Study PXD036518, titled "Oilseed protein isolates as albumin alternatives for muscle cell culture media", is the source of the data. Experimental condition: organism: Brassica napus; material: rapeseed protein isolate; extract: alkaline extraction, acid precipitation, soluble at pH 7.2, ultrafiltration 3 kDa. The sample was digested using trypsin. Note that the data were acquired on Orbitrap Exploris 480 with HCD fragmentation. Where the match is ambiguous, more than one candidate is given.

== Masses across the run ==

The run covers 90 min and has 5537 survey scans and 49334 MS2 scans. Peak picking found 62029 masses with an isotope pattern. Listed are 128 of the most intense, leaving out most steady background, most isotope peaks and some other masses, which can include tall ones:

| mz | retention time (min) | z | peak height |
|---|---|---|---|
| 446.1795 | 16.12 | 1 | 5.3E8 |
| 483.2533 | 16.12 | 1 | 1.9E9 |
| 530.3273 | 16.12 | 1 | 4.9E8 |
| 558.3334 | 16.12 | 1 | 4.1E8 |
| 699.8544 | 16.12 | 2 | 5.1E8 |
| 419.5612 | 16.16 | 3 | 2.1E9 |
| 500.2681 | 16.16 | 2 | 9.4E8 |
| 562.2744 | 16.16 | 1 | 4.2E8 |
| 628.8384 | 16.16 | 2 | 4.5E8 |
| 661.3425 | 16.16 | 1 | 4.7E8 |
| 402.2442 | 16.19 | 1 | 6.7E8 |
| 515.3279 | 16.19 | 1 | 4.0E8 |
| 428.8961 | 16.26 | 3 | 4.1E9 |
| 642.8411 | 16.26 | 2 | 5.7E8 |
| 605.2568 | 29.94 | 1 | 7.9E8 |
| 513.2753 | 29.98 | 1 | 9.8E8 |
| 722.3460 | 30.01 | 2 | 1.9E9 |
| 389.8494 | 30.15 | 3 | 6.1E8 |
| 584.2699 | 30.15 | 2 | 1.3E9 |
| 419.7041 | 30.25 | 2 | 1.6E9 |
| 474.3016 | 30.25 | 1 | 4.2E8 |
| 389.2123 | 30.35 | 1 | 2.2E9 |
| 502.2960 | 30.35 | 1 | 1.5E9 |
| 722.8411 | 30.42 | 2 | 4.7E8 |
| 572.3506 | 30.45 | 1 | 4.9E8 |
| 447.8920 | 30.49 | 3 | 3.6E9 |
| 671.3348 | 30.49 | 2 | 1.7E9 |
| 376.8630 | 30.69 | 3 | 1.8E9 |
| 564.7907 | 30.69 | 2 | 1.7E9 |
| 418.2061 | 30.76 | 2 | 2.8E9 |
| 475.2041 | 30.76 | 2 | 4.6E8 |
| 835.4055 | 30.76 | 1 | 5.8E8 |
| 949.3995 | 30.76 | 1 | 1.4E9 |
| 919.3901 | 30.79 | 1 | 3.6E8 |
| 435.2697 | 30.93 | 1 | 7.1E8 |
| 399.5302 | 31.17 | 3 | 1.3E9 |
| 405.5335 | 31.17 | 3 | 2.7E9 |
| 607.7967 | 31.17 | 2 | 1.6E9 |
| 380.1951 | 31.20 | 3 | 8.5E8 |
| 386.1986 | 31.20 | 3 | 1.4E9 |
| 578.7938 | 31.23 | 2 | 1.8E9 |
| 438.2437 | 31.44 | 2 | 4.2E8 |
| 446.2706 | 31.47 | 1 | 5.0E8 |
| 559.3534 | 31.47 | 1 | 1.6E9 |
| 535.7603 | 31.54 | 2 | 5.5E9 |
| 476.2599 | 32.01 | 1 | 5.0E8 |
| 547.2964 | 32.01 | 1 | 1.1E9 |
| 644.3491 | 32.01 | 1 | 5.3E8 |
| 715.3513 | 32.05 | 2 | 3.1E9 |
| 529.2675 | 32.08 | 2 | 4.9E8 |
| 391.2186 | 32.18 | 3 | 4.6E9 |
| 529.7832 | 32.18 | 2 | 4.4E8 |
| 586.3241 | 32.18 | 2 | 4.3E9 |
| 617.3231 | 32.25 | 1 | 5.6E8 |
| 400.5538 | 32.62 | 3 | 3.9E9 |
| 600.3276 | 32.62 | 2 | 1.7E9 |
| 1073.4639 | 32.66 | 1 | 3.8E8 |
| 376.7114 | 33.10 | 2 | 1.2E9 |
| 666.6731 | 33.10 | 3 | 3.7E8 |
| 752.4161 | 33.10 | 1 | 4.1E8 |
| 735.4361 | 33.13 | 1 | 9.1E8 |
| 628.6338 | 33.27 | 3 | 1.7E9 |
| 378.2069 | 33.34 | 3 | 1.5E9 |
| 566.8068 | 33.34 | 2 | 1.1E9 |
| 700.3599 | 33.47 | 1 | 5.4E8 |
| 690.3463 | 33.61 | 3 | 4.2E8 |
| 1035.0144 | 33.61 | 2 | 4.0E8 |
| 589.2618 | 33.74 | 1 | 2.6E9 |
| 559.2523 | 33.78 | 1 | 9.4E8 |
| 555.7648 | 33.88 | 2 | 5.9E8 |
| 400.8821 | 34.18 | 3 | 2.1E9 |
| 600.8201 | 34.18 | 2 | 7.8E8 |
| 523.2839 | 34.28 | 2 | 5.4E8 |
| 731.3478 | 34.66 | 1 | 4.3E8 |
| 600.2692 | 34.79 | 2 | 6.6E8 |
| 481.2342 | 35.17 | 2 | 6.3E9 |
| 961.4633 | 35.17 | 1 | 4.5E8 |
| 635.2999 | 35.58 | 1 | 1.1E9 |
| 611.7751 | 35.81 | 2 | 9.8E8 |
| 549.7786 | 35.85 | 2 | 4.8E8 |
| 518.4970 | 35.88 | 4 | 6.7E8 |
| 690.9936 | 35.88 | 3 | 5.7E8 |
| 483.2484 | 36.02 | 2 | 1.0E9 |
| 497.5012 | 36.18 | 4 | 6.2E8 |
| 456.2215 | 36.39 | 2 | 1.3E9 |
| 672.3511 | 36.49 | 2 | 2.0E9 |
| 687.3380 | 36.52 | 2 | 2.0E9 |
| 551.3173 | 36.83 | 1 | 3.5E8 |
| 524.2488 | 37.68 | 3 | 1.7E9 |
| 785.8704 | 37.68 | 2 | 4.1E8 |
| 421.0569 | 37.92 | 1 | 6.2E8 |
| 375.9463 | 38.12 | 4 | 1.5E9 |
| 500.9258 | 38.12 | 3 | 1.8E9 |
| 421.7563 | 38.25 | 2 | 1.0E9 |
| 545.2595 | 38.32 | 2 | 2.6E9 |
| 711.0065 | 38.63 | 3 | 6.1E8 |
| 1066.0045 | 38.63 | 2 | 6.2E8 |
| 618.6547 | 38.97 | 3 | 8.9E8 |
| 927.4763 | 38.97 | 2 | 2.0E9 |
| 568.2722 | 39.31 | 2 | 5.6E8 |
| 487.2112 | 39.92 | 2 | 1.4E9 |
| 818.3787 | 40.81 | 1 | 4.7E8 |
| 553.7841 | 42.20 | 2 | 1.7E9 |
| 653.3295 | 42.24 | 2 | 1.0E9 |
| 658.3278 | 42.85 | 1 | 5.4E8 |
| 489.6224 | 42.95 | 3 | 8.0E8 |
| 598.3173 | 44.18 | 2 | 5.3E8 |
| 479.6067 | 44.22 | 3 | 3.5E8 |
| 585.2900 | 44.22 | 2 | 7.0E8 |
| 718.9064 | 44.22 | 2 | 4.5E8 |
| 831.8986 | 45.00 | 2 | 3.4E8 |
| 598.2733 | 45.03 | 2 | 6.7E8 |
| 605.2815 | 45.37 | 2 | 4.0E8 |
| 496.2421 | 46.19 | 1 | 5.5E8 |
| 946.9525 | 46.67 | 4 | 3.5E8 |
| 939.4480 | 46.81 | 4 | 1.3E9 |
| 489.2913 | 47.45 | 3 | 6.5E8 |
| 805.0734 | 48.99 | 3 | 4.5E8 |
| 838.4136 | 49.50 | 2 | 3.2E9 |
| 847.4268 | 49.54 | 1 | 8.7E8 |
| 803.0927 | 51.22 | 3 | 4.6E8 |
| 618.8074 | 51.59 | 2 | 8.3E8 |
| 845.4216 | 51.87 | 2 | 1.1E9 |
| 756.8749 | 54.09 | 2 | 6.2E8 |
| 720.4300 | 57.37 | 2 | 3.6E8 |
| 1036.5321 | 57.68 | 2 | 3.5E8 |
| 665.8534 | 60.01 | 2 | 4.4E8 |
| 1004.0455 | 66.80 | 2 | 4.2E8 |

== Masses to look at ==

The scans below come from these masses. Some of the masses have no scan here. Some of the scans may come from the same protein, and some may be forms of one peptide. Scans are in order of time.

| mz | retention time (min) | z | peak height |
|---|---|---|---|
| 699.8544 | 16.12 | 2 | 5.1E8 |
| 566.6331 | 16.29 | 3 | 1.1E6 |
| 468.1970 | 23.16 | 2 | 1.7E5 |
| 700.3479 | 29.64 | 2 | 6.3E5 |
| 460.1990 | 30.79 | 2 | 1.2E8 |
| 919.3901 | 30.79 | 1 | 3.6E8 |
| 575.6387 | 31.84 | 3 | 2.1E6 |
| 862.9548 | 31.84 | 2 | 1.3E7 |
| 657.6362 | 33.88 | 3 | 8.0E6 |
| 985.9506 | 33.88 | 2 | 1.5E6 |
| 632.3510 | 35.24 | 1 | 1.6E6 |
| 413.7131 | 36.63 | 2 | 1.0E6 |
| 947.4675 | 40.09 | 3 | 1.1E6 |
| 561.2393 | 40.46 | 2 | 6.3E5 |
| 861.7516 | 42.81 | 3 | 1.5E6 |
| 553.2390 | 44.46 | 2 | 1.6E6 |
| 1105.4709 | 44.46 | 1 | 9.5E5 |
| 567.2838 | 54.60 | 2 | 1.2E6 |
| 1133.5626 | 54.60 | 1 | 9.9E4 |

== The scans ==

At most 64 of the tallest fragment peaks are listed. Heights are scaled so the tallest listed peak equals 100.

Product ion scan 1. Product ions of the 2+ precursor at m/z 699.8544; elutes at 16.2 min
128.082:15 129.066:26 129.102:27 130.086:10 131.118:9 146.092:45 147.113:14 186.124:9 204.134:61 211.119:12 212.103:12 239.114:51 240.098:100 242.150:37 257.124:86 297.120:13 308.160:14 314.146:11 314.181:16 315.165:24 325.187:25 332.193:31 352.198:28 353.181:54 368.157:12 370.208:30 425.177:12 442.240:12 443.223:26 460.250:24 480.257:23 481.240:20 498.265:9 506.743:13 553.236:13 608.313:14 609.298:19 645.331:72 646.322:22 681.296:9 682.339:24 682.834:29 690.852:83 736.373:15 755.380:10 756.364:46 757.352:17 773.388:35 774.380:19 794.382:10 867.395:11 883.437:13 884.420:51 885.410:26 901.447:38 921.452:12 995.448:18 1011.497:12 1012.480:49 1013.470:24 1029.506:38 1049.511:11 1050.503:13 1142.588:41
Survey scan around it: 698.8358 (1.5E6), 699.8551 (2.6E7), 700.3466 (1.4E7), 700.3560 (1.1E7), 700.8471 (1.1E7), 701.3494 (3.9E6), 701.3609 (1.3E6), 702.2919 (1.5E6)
Candidate: QQIQQQGQQQGK (confidence 0.99)
Source protein: Napin-2 (P01090) (or a close relative)
Annotated peaks:
129.10 → y1-H2O
130.09 → y1-NH3
147.11 → y1
186.12 → y2-H2O
204.13 → y2
239.11 → b2-H2O
240.10 → b2-NH3
242.15 → internal-QI
257.12 → b2
314.15 → internal-QQG
314.18 → y3-H2O
315.17 → y3-NH3
332.19 → y3
352.20 → b3-H2O
353.18 → b3-NH3
370.21 → b3
442.24 → y4-H2O
443.22 → y4-NH3
460.25 → y4
480.26 → b4-H2O
481.24 → b4-NH3
498.27 → b4
506.74 → y9-NH3^2
608.31 → b5-H2O
609.30 → b5-NH3
645.33 → y6
690.85 → p-H2O^2
736.37 → b6-H2O
756.36 → y7-NH3
773.39 → y7
794.38 → b7-NH3
884.42 → y8-NH3
901.45 → y8
921.45 → b8-H2O
1012.48 → y9-NH3
1029.51 → y9
1049.51 → b9-H2O
1050.50 → b9-NH3
1142.59 → y10

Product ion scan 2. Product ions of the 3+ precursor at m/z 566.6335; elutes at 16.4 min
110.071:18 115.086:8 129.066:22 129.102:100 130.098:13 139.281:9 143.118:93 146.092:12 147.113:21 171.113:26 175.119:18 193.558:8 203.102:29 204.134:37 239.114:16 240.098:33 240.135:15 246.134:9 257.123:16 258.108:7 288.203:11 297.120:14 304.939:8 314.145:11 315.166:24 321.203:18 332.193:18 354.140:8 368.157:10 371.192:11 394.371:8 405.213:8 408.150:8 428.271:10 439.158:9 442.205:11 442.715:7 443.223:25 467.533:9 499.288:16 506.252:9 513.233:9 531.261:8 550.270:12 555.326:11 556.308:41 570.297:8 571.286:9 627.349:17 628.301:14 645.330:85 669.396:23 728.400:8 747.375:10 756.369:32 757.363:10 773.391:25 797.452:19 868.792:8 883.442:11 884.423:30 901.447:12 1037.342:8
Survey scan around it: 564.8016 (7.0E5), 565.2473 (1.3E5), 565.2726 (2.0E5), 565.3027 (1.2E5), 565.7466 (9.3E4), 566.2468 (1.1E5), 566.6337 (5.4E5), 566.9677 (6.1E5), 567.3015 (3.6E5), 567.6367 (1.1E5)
Compared with scan 1, this peptide measures about 299.18 Da heavier. Shared peaks include scan 1's y1, y2, y3, y6, y7 and y8. Moved by the same mass: that scan's b2 to 556.31 (b5 here), b3 to 669.40 (b6 here), b4 to 797.45 (b7 here).
Candidate: AVKQQ[Deamidated]IQQQGQQQGK (confidence 0.55); alternatively AVKQ[Deamidated]QIQQQGQQQGK (confidence 0.40)
These differ only in where the modification sits.
Source protein: Napin-2 (P01090) (or a close relative)
Annotated peaks (top candidate):
129.10 → y1-H2O
143.12 → a2
147.11 → y1
171.11 → b2
204.13 → y2
257.12 → internal-QQ
258.11 → internal-QQ[Deamidated]
314.15 → internal-QQG
315.17 → y3-NH3
332.19 → y3
371.19 → internal-QQ[Deamidated]I
442.21 → internal-QQQG
442.72 → y8-NH3^2
443.22 → y4-NH3
499.29 → internal-KQQ[Deamidated]I
556.31 → b5
571.29 → y5-NH3
628.30 → y6-NH3
645.33 → y6
669.40 → b6
756.37 → y7-NH3
773.39 → y7
797.45 → b7
884.42 → y8-NH3
901.45 → y8

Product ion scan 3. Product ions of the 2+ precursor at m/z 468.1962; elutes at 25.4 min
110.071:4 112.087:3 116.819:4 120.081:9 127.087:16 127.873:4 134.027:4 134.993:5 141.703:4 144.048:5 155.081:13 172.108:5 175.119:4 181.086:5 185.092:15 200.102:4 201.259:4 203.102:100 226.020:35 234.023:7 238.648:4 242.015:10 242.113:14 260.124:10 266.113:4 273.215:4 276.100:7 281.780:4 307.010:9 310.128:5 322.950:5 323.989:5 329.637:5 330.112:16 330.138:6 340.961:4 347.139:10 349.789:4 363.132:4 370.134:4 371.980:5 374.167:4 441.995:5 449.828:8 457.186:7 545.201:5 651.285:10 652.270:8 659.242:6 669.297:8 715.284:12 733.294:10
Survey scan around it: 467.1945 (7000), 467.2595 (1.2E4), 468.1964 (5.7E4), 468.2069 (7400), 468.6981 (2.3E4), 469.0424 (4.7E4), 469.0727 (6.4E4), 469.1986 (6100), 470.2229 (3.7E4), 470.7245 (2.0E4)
Candidate: QAM[Oxidation]QSGGGPS (confidence 0.99)
Source protein: Napin-2 (P01090)
Annotated peaks:
127.09 → internal-GP-CO
155.08 → internal-GP
172.11 → a2
185.09 → y2-H2O
200.10 → b2
203.10 → y2
242.11 → y3-H2O
260.12 → y3
276.10 → internal-M[Oxidation]Q
330.11 → b3-NH3
330.14 → internal-QSGG
347.14 → b3
363.13 → internal-M[Oxidation]QS
374.17 → y5
457.19 → b4-H2O
545.20 → b5-NH3
659.24 → b7-NH3
669.30 → b8-CH4SO
715.28 → b8-H2O
733.29 → b8

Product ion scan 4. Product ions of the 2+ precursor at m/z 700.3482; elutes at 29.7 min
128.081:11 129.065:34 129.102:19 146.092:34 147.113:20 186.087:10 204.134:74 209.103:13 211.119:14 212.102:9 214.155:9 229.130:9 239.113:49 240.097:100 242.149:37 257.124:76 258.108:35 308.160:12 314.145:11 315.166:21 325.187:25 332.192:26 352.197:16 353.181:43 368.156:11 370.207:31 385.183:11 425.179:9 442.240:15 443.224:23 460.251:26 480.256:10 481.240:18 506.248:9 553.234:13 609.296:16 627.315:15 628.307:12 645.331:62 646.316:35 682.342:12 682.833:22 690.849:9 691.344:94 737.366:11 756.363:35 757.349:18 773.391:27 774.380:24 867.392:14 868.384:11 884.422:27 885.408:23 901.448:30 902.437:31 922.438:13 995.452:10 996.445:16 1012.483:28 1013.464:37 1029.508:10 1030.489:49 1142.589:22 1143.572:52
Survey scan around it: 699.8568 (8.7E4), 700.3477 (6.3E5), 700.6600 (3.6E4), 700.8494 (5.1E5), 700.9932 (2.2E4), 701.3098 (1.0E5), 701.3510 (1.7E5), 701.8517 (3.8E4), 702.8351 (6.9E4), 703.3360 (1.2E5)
Relative to scan 1, the neutral mass is about 0.99 Da heavier. Recurring here: scan 1's b2, b3, y1, y2, y3 and y4. Moved by the same mass: scan 1's y6 to 646.32, y7 to 774.38, y8 to 902.44, y9 to 1030.49, y10 to 1143.57.
Candidate: QQIQQQGQ[Deamidated]QQGK (confidence 0.65); alternatively QQIQQ[Deamidated]QGQQQGK (confidence 0.20); alternatively QQIQQQ[Deamidated]GQQQGK (confidence 0.10)
These differ only in where the modification sits.
Source protein: Napin-2 (P01090) (or a close relative)
Annotated peaks (top candidate):
129.10 → y1-H2O
147.11 → y1
186.09 → internal-QG
204.13 → y2
214.16 → internal-QI-CO
229.13 → a2
239.11 → b2-H2O
240.10 → b2-NH3
242.15 → internal-QI
257.12 → b2
258.11 → internal-Q[Deamidated]Q
314.15 → internal-QQG
315.17 → y3-NH3
332.19 → y3
352.20 → b3-H2O
353.18 → b3-NH3
370.21 → b3
385.18 → internal-QQQ
442.24 → y4-H2O
443.22 → y4-NH3
460.25 → y4
480.26 → b4-H2O
481.24 → b4-NH3
609.30 → b5-NH3
646.32 → y6
691.34 → p-H2O^2
757.35 → y7-NH3
774.38 → y7
885.41 → y8-NH3
902.44 → y8
922.44 → b8-H2O
1013.46 → y9-NH3
1030.49 → y9
1143.57 → y10

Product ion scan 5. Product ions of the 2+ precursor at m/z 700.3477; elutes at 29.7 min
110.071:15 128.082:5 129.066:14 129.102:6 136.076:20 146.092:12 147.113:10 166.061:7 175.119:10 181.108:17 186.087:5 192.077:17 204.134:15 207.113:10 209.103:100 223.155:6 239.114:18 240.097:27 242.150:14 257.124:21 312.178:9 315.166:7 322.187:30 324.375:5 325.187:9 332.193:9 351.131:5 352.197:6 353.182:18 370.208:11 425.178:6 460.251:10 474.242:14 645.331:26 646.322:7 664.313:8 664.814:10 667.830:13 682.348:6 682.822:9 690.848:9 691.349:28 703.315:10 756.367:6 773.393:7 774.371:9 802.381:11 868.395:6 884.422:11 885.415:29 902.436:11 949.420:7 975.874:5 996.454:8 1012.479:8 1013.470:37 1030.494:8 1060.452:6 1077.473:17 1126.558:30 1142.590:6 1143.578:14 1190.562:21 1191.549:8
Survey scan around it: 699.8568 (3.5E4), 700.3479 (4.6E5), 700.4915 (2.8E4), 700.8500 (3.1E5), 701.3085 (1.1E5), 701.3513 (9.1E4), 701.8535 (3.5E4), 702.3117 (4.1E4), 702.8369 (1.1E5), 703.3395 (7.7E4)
Against scan 1, this peptide measures about 0.99 Da heavier. The peaks in common include that scan's b2, b3, y1, y2, y3, y4 and y6. Shifted by that mass: scan 1's y7 to 774.37, y8 to 902.44, y9 to 1030.49, y10 to 1143.58.
Candidate: QQIQQQ[Deamidated]GQQQGK (confidence 0.65); alternatively QQIQQ[Deamidated]QGQQQGK (confidence 0.20); alternatively QQIQQQGQ[Deamidated]QQGK (confidence 0.05)
These differ only in where the modification sits.
Source protein: Napin-2 (P01090) (or a close relative)
Annotated peaks (top candidate):
129.10 → y1-H2O
147.11 → y1
204.13 → y2
239.11 → b2-H2O
240.10 → b2-NH3
257.12 → b2
315.17 → y3-NH3
332.19 → y3
352.20 → b3-H2O
353.18 → b3-NH3
370.21 → b3
460.25 → y4
645.33 → y6
691.35 → p-H2O^2
774.37 → y7
902.44 → y8
1013.47 → y9-NH3
1030.49 → y9
1143.58 → y10

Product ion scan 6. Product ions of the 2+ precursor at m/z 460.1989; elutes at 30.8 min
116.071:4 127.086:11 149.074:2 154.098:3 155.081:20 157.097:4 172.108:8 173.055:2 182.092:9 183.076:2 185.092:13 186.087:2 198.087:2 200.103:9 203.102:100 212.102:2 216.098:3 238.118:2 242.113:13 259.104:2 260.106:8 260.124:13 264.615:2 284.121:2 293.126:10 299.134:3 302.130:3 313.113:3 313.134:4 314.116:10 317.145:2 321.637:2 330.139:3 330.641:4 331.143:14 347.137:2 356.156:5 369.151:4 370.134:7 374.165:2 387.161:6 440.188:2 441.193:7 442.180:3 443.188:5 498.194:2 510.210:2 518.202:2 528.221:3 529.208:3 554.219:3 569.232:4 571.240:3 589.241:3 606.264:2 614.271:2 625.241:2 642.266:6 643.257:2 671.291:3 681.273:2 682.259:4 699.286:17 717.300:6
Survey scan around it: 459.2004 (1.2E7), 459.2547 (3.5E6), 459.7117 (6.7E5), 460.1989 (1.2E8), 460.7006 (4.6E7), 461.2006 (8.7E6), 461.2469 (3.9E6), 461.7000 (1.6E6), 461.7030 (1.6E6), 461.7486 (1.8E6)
Relative to scan 3, the neutral mass is about 15.99 Da lighter. The peaks in common include that scan's b2, y2, y3 and y5. Moved by the same mass: scan 3's b3 to 331.14, b8 to 717.30.
Candidate: QAMQSGGGPS (confidence 0.99)
Source protein: Napin-2 (P01090)
Annotated peaks:
127.09 → internal-GP-CO
155.08 → internal-GP
172.11 → a2
182.09 → b2-H2O
183.08 → b2-NH3
185.09 → y2-H2O
198.09 → internal-QS-H2O
200.10 → b2
203.10 → y2
212.10 → internal-GGP
216.10 → internal-QS
242.11 → y3-H2O
259.10 → internal-SGGG
260.11 → internal-MQ
260.12 → y3
299.13 → y4-H2O
313.13 → b3-H2O
314.12 → b3-NH3
317.15 → y4
330.14 → internal-QSGG
331.14 → b3
347.14 → internal-MQS
356.16 → y5-H2O
374.17 → y5
441.19 → b4-H2O
443.19 → y6-H2O
528.22 → b5-H2O
529.21 → b5-NH3
571.24 → y7-H2O
642.27 → b7-H2O
699.29 → b8-H2O
717.30 → b8

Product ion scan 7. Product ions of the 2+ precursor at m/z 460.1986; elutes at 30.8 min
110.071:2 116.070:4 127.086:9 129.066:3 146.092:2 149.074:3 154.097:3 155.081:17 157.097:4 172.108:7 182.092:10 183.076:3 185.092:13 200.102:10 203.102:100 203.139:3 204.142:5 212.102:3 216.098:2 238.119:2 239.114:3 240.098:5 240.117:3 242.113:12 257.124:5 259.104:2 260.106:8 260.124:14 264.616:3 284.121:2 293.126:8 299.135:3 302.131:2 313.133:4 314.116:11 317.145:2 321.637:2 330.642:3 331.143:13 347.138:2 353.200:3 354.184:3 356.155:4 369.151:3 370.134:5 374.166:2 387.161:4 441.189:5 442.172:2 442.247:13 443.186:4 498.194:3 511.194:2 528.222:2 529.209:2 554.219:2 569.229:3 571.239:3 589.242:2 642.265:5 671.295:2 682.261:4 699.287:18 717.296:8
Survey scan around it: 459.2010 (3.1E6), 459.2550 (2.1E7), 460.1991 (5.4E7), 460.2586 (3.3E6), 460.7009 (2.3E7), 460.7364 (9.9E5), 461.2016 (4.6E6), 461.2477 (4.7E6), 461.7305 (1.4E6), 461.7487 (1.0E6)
Same precursor as scan 6 and at about the same time. Shared peaks include scan 6's b2, b3, b8, y2, y3, y4 and y5.
Candidate: QAMQSGGGPS (confidence 0.99)
Source protein: Napin-2 (P01090)
Annotated peaks:
127.09 → internal-GP-CO
155.08 → internal-GP
172.11 → a2
182.09 → b2-H2O
183.08 → b2-NH3
185.09 → y2-H2O
200.10 → b2
203.10 → y2
212.10 → internal-GGP
216.10 → internal-QS
242.11 → y3-H2O
259.10 → internal-SGGG
260.11 → internal-MQ
260.12 → y3
299.14 → y4-H2O
313.13 → b3-H2O
314.12 → b3-NH3
317.15 → y4
331.14 → b3
347.14 → internal-MQS
356.16 → y5-H2O
374.17 → y5
441.19 → b4-H2O
442.17 → b4-NH3
443.19 → y6-H2O
528.22 → b5-H2O
529.21 → b5-NH3
642.27 → b7-H2O
699.29 → b8-H2O
717.30 → b8

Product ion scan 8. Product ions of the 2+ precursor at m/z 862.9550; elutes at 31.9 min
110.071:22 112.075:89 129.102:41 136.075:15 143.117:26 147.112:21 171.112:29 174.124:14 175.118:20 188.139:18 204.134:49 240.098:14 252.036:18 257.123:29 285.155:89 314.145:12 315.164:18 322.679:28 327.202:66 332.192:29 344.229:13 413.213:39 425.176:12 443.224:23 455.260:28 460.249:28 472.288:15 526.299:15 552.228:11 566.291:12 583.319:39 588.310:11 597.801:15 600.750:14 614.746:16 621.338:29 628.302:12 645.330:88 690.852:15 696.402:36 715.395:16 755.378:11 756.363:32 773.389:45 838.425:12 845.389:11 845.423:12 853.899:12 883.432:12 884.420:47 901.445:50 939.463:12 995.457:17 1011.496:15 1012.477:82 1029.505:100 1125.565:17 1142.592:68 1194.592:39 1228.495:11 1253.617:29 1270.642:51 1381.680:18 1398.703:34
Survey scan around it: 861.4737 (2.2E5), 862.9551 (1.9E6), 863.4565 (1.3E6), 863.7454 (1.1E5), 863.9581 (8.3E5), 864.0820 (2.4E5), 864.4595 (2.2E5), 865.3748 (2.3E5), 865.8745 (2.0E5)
Relative to scan 1, this peptide measures about 326.20 Da heavier. Recurring here: that scan's y2, y3, y4, y6, y7, y8, y9 and y10. Shifted by that mass: scan 1's b2 to 583.32 (b5 here), b3 to 696.40 (b6 here).
Candidate: AVK[Formyl]QQIQQQGQQQGK (confidence 0.90)
Source protein: Napin-2 (P01090) (or a close relative)
Annotated peaks:
129.10 → y1-H2O
143.12 → a2
147.11 → y1
171.11 → b2
204.13 → y2
257.12 → internal-QQ
285.16 → internal-K[Formyl]Q
314.15 → internal-QQG
315.16 → y3-NH3
327.20 → b3
332.19 → y3
413.21 → internal-K[Formyl]QQ
443.22 → y4-NH3
455.26 → b4
460.25 → y4
526.30 → internal-K[Formyl]QQI
566.29 → b5-NH3
583.32 → b5
588.31 → y5
628.30 → y6-NH3
645.33 → y6
696.40 → b6
756.36 → y7-NH3
773.39 → y7
884.42 → y8-NH3
901.45 → y8
1012.48 → y9-NH3
1029.51 → y9
1125.57 → y10-NH3
1142.59 → y10
1253.62 → y11-NH3
1270.64 → y11
1381.68 → y12-NH3
1398.70 → y12

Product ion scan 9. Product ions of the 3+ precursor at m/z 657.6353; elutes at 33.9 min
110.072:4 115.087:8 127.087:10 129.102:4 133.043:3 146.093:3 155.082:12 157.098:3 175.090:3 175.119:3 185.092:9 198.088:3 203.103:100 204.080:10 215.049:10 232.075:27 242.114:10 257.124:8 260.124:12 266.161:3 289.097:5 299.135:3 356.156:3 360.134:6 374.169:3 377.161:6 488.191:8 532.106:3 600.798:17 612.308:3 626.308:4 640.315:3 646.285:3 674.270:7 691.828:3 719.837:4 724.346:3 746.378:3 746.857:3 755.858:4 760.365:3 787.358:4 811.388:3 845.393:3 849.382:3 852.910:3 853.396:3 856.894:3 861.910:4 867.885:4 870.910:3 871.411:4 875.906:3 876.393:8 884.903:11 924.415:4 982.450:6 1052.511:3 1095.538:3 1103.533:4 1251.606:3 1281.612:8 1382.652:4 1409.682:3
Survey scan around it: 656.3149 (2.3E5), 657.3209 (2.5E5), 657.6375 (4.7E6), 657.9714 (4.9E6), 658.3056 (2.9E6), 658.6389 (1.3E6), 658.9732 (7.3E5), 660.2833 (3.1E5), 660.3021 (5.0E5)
Compared with scan 6, the neutral mass is about 1051.50 Da heavier. Recurring here: scan 6's y2, y3 and y5. Moved by the same mass: that scan's b2 to 1251.61 (b10 here), b3 to 1382.65 (b11 here).
Candidate: AC[Carbamidomethyl]QQWLHKQAMQSGGGPS (confidence 0.99)
Source protein: Napin-2 (P01090)
Annotated peaks:
110.07 → imm(H)
127.09 → internal-GP-CO
133.04 → imm(C(cam))
155.08 → internal-GP
185.09 → y2-H2O
203.10 → y2
204.08 → a2
232.08 → b2
242.11 → y3-H2O
257.12 → internal-QQ
260.12 → y3
266.16 → internal-HK
289.10 → internal-C[Carbamidomethyl]Q
299.14 → y4-H2O
356.16 → y5-H2O
360.13 → b3
374.17 → y5
488.19 → b4
626.31 → b10^2
640.32 → y13-H2O^2
674.27 → b5
691.83 → b11^2
746.86 → b12-H2O^2
755.86 → b12^2
787.36 → b6
861.91 → y16-NH3^2
875.91 → b16-H2O^2
876.39 → b16-NH3^2
884.90 → b16^2
924.42 → b7
1052.51 → b8
1251.61 → b10
1382.65 → b11

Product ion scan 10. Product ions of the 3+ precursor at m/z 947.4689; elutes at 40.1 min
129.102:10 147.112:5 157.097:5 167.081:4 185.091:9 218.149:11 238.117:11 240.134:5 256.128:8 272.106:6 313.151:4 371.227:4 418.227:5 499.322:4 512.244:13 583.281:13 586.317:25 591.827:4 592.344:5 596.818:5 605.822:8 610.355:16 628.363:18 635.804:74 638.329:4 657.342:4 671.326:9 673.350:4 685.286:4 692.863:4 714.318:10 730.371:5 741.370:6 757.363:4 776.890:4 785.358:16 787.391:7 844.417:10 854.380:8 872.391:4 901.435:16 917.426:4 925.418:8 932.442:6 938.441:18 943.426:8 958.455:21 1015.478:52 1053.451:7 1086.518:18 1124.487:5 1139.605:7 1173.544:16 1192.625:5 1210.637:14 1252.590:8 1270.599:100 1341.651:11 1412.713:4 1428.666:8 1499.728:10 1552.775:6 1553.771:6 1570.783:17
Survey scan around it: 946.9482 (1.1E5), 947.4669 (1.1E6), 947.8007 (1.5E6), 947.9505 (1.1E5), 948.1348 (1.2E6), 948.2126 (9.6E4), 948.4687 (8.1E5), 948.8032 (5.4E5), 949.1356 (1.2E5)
Candidate: EKLASVPSGGGGVAMASAPSAGGGGGGSPAAEAK (confidence 0.99)
Source protein: a variant or close relative of hypothetical protein (DARMORV10_A07P18340.1, A0A816YQJ6)
Annotated peaks:
129.10 → y1-H2O
147.11 → y1
157.10 → internal-GV
167.08 → internal-PS-H2O
185.09 → internal-PS
218.15 → y2
238.12 → internal-SAP-H2O
240.13 → b2-H2O
256.13 → internal-SAP
313.15 → internal-PSAG
371.23 → b3
418.23 → y4
586.32 → y6
596.82 → b14-H2O^2
605.82 → b14^2
610.36 → b6-H2O
628.36 → b6
635.80 → y16^2
671.33 → y17^2
673.35 → y7
730.37 → y8
741.37 → b17-H2O^2
776.89 → b18-H2O^2
787.39 → y9
844.42 → y10
901.44 → y11
958.46 → y12
1015.48 → y13
1086.52 → y14
1139.61 → b13
1173.54 → y15
1192.63 → b14-H2O
1210.64 → b14
1252.59 → y16-H2O
1270.60 → y16
1412.71 → b16
1428.67 → y18
1552.78 → b18-H2O
1553.77 → b18-NH3
1570.78 → b18

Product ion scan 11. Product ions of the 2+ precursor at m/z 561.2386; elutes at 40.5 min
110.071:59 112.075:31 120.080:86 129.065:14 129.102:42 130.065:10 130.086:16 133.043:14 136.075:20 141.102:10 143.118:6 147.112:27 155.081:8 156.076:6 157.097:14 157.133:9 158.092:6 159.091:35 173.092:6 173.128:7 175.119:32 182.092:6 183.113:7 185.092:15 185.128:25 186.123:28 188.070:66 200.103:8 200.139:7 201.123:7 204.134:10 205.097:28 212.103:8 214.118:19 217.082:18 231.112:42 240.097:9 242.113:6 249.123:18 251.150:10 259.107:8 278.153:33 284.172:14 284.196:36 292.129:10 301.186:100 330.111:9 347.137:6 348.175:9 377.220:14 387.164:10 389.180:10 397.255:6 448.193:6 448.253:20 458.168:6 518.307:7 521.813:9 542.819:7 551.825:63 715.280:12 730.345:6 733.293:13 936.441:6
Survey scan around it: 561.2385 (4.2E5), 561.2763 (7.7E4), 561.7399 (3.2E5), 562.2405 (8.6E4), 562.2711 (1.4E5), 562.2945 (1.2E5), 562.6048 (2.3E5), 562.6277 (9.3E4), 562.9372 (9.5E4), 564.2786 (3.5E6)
Against scan 3, the neutral mass is about 186.08 Da heavier. The peaks in common include that scan's b2, b3 and b8. Shifted by that mass: that scan's y2 to 389.18 (y3 here).
Candidate: QAM[Oxidation]QSGGGPSW (confidence 0.80); alternatively another sequence or form (confidence 0.20)
Source protein: Napin-2 (P01090), if the peptide is right
Annotated peaks:
159.09 → imm(W)
182.09 → b2-H2O
200.10 → b2
205.10 → y1
292.13 → y2
330.11 → b3-NH3
347.14 → b3
389.18 → y3
458.17 → b4-NH3
715.28 → b8-H2O
733.29 → b8

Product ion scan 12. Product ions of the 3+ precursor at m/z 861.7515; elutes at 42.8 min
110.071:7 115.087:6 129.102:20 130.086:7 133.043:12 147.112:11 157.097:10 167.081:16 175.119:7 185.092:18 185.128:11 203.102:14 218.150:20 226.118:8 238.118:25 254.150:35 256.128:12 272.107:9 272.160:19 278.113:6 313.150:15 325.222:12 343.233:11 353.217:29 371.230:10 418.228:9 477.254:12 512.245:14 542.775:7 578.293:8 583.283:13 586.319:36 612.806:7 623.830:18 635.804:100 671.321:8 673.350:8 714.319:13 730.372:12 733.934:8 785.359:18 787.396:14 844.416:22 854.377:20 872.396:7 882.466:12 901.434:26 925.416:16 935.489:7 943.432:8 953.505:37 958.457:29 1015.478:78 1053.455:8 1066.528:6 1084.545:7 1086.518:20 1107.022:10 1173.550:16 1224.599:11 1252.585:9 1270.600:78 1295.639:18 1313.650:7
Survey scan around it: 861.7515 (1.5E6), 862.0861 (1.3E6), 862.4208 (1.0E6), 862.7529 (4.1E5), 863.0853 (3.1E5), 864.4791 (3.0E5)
Compared with scan 10, the neutral mass is about 257.15 Da lighter. The peaks in common include scan 10's y11, y12, y13, y14, y15, y16, y16^2 and y17^2. Shifted by that mass: that scan's b13 to 882.47 (b11 here), b14 to 953.51 (b12 here), b18 to 1313.65 (b16 here).
Candidate: LASVPSGGGGVAMASAPSAGGGGGGSPAAEAK (confidence 0.99)
Source protein: a variant or close relative of hypothetical protein (DARMORV10_A07P18340.1, A0A816YQJ6)
Annotated peaks:
129.10 → y1-H2O
130.09 → y1-NH3
147.11 → y1
157.10 → internal-GV
167.08 → internal-PS-H2O
185.09 → internal-PS
185.13 → b2
218.15 → y2
238.12 → internal-SAP-H2O
254.15 → b3-H2O
256.13 → internal-SAP
272.16 → b3
313.15 → internal-PSAG
343.23 → a4
353.22 → b4-H2O
371.23 → b4
418.23 → y4
586.32 → y6
635.80 → y16^2
671.32 → y17^2
673.35 → y7
730.37 → y8
787.40 → y9
844.42 → y10
882.47 → b11
901.43 → y11
935.49 → b12-H2O
953.51 → b12
958.46 → y12
1015.48 → y13
1066.53 → b13-H2O
1084.55 → b13
1086.52 → y14
1107.02 → y28^2
1173.55 → y15
1224.60 → b15-H2O
1252.59 → y16-H2O
1270.60 → y16
1295.64 → b16-H2O
1313.65 → b16

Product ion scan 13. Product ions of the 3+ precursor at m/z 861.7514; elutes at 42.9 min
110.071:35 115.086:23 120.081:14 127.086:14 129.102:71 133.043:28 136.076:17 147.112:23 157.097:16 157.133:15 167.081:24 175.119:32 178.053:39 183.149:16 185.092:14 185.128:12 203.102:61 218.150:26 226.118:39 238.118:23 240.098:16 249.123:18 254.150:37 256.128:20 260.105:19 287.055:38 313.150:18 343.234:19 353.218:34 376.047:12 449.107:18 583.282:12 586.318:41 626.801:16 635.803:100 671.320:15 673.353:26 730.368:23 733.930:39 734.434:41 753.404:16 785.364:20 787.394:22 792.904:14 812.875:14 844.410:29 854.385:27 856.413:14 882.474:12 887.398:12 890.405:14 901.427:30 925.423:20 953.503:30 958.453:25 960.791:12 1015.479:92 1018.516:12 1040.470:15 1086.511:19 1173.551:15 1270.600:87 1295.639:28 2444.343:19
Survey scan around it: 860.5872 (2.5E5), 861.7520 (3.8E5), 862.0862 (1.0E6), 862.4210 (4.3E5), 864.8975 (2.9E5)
The same precursor as scan 12 and at about the same time. The peaks in common include that scan's y11, y12, y13, y14, y15, y16, y16^2 and y17^2.
Candidate: LASVPSGGGGVAMASAPSAGGGGGGSPAAEAK (confidence 0.99)
Source protein: a variant or close relative of hypothetical protein (DARMORV10_A07P18340.1, A0A816YQJ6)
Annotated peaks:
129.10 → y1-H2O
147.11 → y1
157.10 → internal-GV
157.13 → a2
167.08 → internal-PS-H2O
185.09 → internal-PS
185.13 → b2
218.15 → y2
238.12 → internal-SAP-H2O
254.15 → b3-H2O
256.13 → internal-SAP
313.15 → internal-PSAG
353.22 → b4-H2O
586.32 → y6
626.80 → y16-H2O^2
635.80 → y16^2
671.32 → y17^2
673.35 → y7
730.37 → y8
787.39 → y9
844.41 → y10
882.47 → b11
901.43 → y11
953.50 → b12
958.45 → y12
1015.48 → y13
1086.51 → y14
1173.55 → y15
1270.60 → y16
1295.64 → b16-H2O

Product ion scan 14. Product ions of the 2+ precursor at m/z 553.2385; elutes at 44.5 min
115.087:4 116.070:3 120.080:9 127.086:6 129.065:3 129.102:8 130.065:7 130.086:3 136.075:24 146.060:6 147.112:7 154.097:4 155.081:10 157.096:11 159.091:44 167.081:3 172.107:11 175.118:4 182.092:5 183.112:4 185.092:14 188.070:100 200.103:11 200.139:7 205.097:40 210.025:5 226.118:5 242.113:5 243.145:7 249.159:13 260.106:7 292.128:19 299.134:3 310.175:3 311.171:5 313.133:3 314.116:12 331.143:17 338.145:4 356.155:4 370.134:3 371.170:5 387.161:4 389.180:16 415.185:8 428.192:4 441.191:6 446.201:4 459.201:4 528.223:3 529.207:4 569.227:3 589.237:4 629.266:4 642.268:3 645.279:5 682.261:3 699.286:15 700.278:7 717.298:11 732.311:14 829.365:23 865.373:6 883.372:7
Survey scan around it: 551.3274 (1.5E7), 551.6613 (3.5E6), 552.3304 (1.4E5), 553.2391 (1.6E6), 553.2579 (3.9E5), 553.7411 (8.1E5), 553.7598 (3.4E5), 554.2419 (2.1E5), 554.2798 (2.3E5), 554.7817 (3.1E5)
Relative to scan 6, this peptide measures about 186.08 Da heavier. Shared peaks include that scan's b2, b3 and b8. Moved by the same mass: that scan's y2 to 389.18 (y3 here), y3 to 446.20 (y4 here).
Candidate: QAMQSGGGPSW (confidence 0.99)
Source protein: Napin-2 (P01090)
Annotated peaks:
127.09 → internal-GP-CO
155.08 → internal-GP
157.10 → internal-PS-CO
159.09 → imm(W)
167.08 → internal-PS-H2O
172.11 → a2
182.09 → b2-H2O
185.09 → internal-PS
200.10 → b2
205.10 → y1
242.11 → internal-GPS
260.11 → internal-MQ
292.13 → y2
299.13 → internal-GGPS
313.13 → b3-H2O
314.12 → b3-NH3
331.14 → b3
371.17 → y3-H2O
389.18 → y3
428.19 → y4-H2O
441.19 → b4-H2O
446.20 → y4
459.20 → b4
528.22 → b5-H2O
529.21 → b5-NH3
629.27 → y7-H2O
642.27 → b7-H2O
699.29 → b8-H2O
717.30 → b8
883.37 → b10-H2O

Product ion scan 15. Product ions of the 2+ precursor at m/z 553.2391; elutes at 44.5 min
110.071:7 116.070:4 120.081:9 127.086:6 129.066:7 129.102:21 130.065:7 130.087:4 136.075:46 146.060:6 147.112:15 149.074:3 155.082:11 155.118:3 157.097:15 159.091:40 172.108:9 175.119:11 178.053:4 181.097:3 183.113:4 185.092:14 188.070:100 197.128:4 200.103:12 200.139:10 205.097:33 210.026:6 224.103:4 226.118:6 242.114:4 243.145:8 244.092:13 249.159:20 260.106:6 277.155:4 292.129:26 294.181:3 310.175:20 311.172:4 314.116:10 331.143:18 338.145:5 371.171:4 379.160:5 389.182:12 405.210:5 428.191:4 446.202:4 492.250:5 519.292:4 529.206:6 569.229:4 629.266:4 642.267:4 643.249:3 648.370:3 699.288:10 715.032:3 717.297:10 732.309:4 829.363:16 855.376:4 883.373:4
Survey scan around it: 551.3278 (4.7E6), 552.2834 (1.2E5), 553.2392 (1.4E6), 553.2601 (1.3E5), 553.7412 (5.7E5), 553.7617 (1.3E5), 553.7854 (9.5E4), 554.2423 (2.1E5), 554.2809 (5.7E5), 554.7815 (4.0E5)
The same precursor as scan 14 and at about the same time. The peaks in common include scan 14's b2, b3, b8, y1, y2, y3 and y4.
Candidate: QAMQSGGGPSW (confidence 0.99)
Source protein: Napin-2 (P01090)
Annotated peaks:
159.09 → imm(W)
172.11 → a2
200.10 → b2
205.10 → y1
224.10 → internal-GPS-H2O
242.11 → internal-GPS
292.13 → y2
314.12 → b3-NH3
331.14 → b3
371.17 → y3-H2O
389.18 → y3
428.19 → y4-H2O
446.20 → y4
529.21 → b5-NH3
629.27 → y7-H2O
642.27 → b7-H2O
643.25 → b7-NH3
699.29 → b8-H2O
717.30 → b8
883.37 → b10-H2O

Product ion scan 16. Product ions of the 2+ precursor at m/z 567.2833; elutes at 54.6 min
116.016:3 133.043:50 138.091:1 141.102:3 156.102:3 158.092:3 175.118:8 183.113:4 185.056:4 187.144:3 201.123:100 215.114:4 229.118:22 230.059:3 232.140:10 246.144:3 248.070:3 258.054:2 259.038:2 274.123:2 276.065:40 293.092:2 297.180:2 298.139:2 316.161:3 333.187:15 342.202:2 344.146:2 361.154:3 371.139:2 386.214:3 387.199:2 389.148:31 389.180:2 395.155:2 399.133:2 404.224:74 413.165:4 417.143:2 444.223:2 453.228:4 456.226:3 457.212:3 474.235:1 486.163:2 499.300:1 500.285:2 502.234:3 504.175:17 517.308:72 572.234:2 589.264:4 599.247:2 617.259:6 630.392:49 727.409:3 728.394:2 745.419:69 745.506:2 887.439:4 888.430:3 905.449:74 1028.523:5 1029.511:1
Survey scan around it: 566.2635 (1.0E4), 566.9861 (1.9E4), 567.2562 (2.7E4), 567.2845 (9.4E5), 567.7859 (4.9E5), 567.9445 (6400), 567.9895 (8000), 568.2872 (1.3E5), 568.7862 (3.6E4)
Candidate: DLC[Carbamidomethyl]DLIATGR (confidence 0.99)
Source protein: a variant or close relative of hypothetical protein (DARMORV10_A07P18340.1, A0A816YQJ6)
Annotated peaks:
133.04 → imm(C(cam))
158.09 → y1-NH3
175.12 → y1
201.12 → a2
215.11 → y2-NH3
229.12 → b2
232.14 → y2
248.07 → internal-C[Carbamidomethyl]D-CO
274.12 → internal-LC[Carbamidomethyl]
276.07 → internal-C[Carbamidomethyl]D
316.16 → y3-NH3
333.19 → y3
342.20 → internal-DLI
361.15 → a3
371.14 → b3-H2O
386.21 → y4-H2O
387.20 → y4-NH3
389.15 → b3
404.22 → y4
444.22 → y8-H2O^2
453.23 → y8^2
486.16 → b4-H2O
499.30 → y5-H2O
500.29 → y5-NH3
502.23 → internal-LC[Carbamidomethyl]DL
504.18 → b4
517.31 → y5
589.26 → a5
599.25 → b5-H2O
617.26 → b5
630.39 → y6
727.41 → y7-H2O
728.39 → y7-NH3
745.42 → y7
887.44 → y8-H2O
888.43 → y8-NH3
905.45 → y8

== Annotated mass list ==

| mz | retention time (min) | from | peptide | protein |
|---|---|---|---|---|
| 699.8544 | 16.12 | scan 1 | QQIQQQGQQQGK | Napin-2 (P01090) (or a close relative) |
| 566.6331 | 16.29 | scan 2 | AVKQQ[Deamidated]IQQQGQQQGK (site uncertain) | Napin-2 (P01090) (or a close relative) |
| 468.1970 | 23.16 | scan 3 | QAM[Oxidation]QSGGGPS | Napin-2 (P01090) |
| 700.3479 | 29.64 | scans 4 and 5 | QQIQQQ[Deamidated]GQQQGK (site uncertain) | Napin-2 (P01090) (or a close relative) |
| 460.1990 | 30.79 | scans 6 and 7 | QAMQSGGGPS | Napin-2 (P01090) |
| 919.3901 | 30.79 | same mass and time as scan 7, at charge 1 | QAMQSGGGPS | Napin-2 (P01090) |
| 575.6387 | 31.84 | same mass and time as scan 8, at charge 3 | AVK[Formyl]QQIQQQGQQQGK | Napin-2 (P01090) (or a close relative) |
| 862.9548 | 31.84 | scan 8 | AVK[Formyl]QQIQQQGQQQGK | Napin-2 (P01090) (or a close relative) |
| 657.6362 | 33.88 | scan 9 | AC[Carbamidomethyl]QQWLHKQAMQSGGGPS | Napin-2 (P01090) |
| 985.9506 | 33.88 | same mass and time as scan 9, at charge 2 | AC[Carbamidomethyl]QQWLHKQAMQSGGGPS | Napin-2 (P01090) |
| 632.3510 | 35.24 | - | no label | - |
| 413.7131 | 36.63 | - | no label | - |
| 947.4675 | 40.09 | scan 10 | EKLASVPSGGGGVAMASAPSAGGGGGGSPAAEAK | a variant or close relative of hypothetical protein (A0A816YQJ6) |
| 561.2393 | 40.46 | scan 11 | QAM[Oxidation]QSGGGPSW (uncertain) | Napin-2 (P01090), if the peptide is right |
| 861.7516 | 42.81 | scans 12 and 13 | LASVPSGGGGVAMASAPSAGGGGGGSPAAEAK | a variant or close relative of hypothetical protein (A0A816YQJ6) |
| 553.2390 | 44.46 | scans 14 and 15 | QAMQSGGGPSW | Napin-2 (P01090) |
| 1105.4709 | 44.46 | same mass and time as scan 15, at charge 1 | QAMQSGGGPSW | Napin-2 (P01090) |
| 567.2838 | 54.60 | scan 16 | DLC[Carbamidomethyl]DLIATGR | a variant or close relative of hypothetical protein (A0A816YQJ6) |
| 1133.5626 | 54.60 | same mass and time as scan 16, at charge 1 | DLC[Carbamidomethyl]DLIATGR | a variant or close relative of hypothetical protein (A0A816YQJ6) |

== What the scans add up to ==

- Scans 1, 2, 3, 4, 5, 6, 7, 8, 9, 14 and 15: 5 peptides of Napin-2 (P01090). These scans cover residues 59-77 and 127-141 of its 178 residues. 2 of the peptides could also come from a close relative. Scan 11 may belong here too.
- Scans 10, 12, 13 and 16: 3 peptides of hypothetical protein (DARMORV10_A07P18340.1, A0A816YQJ6) or of its close relatives.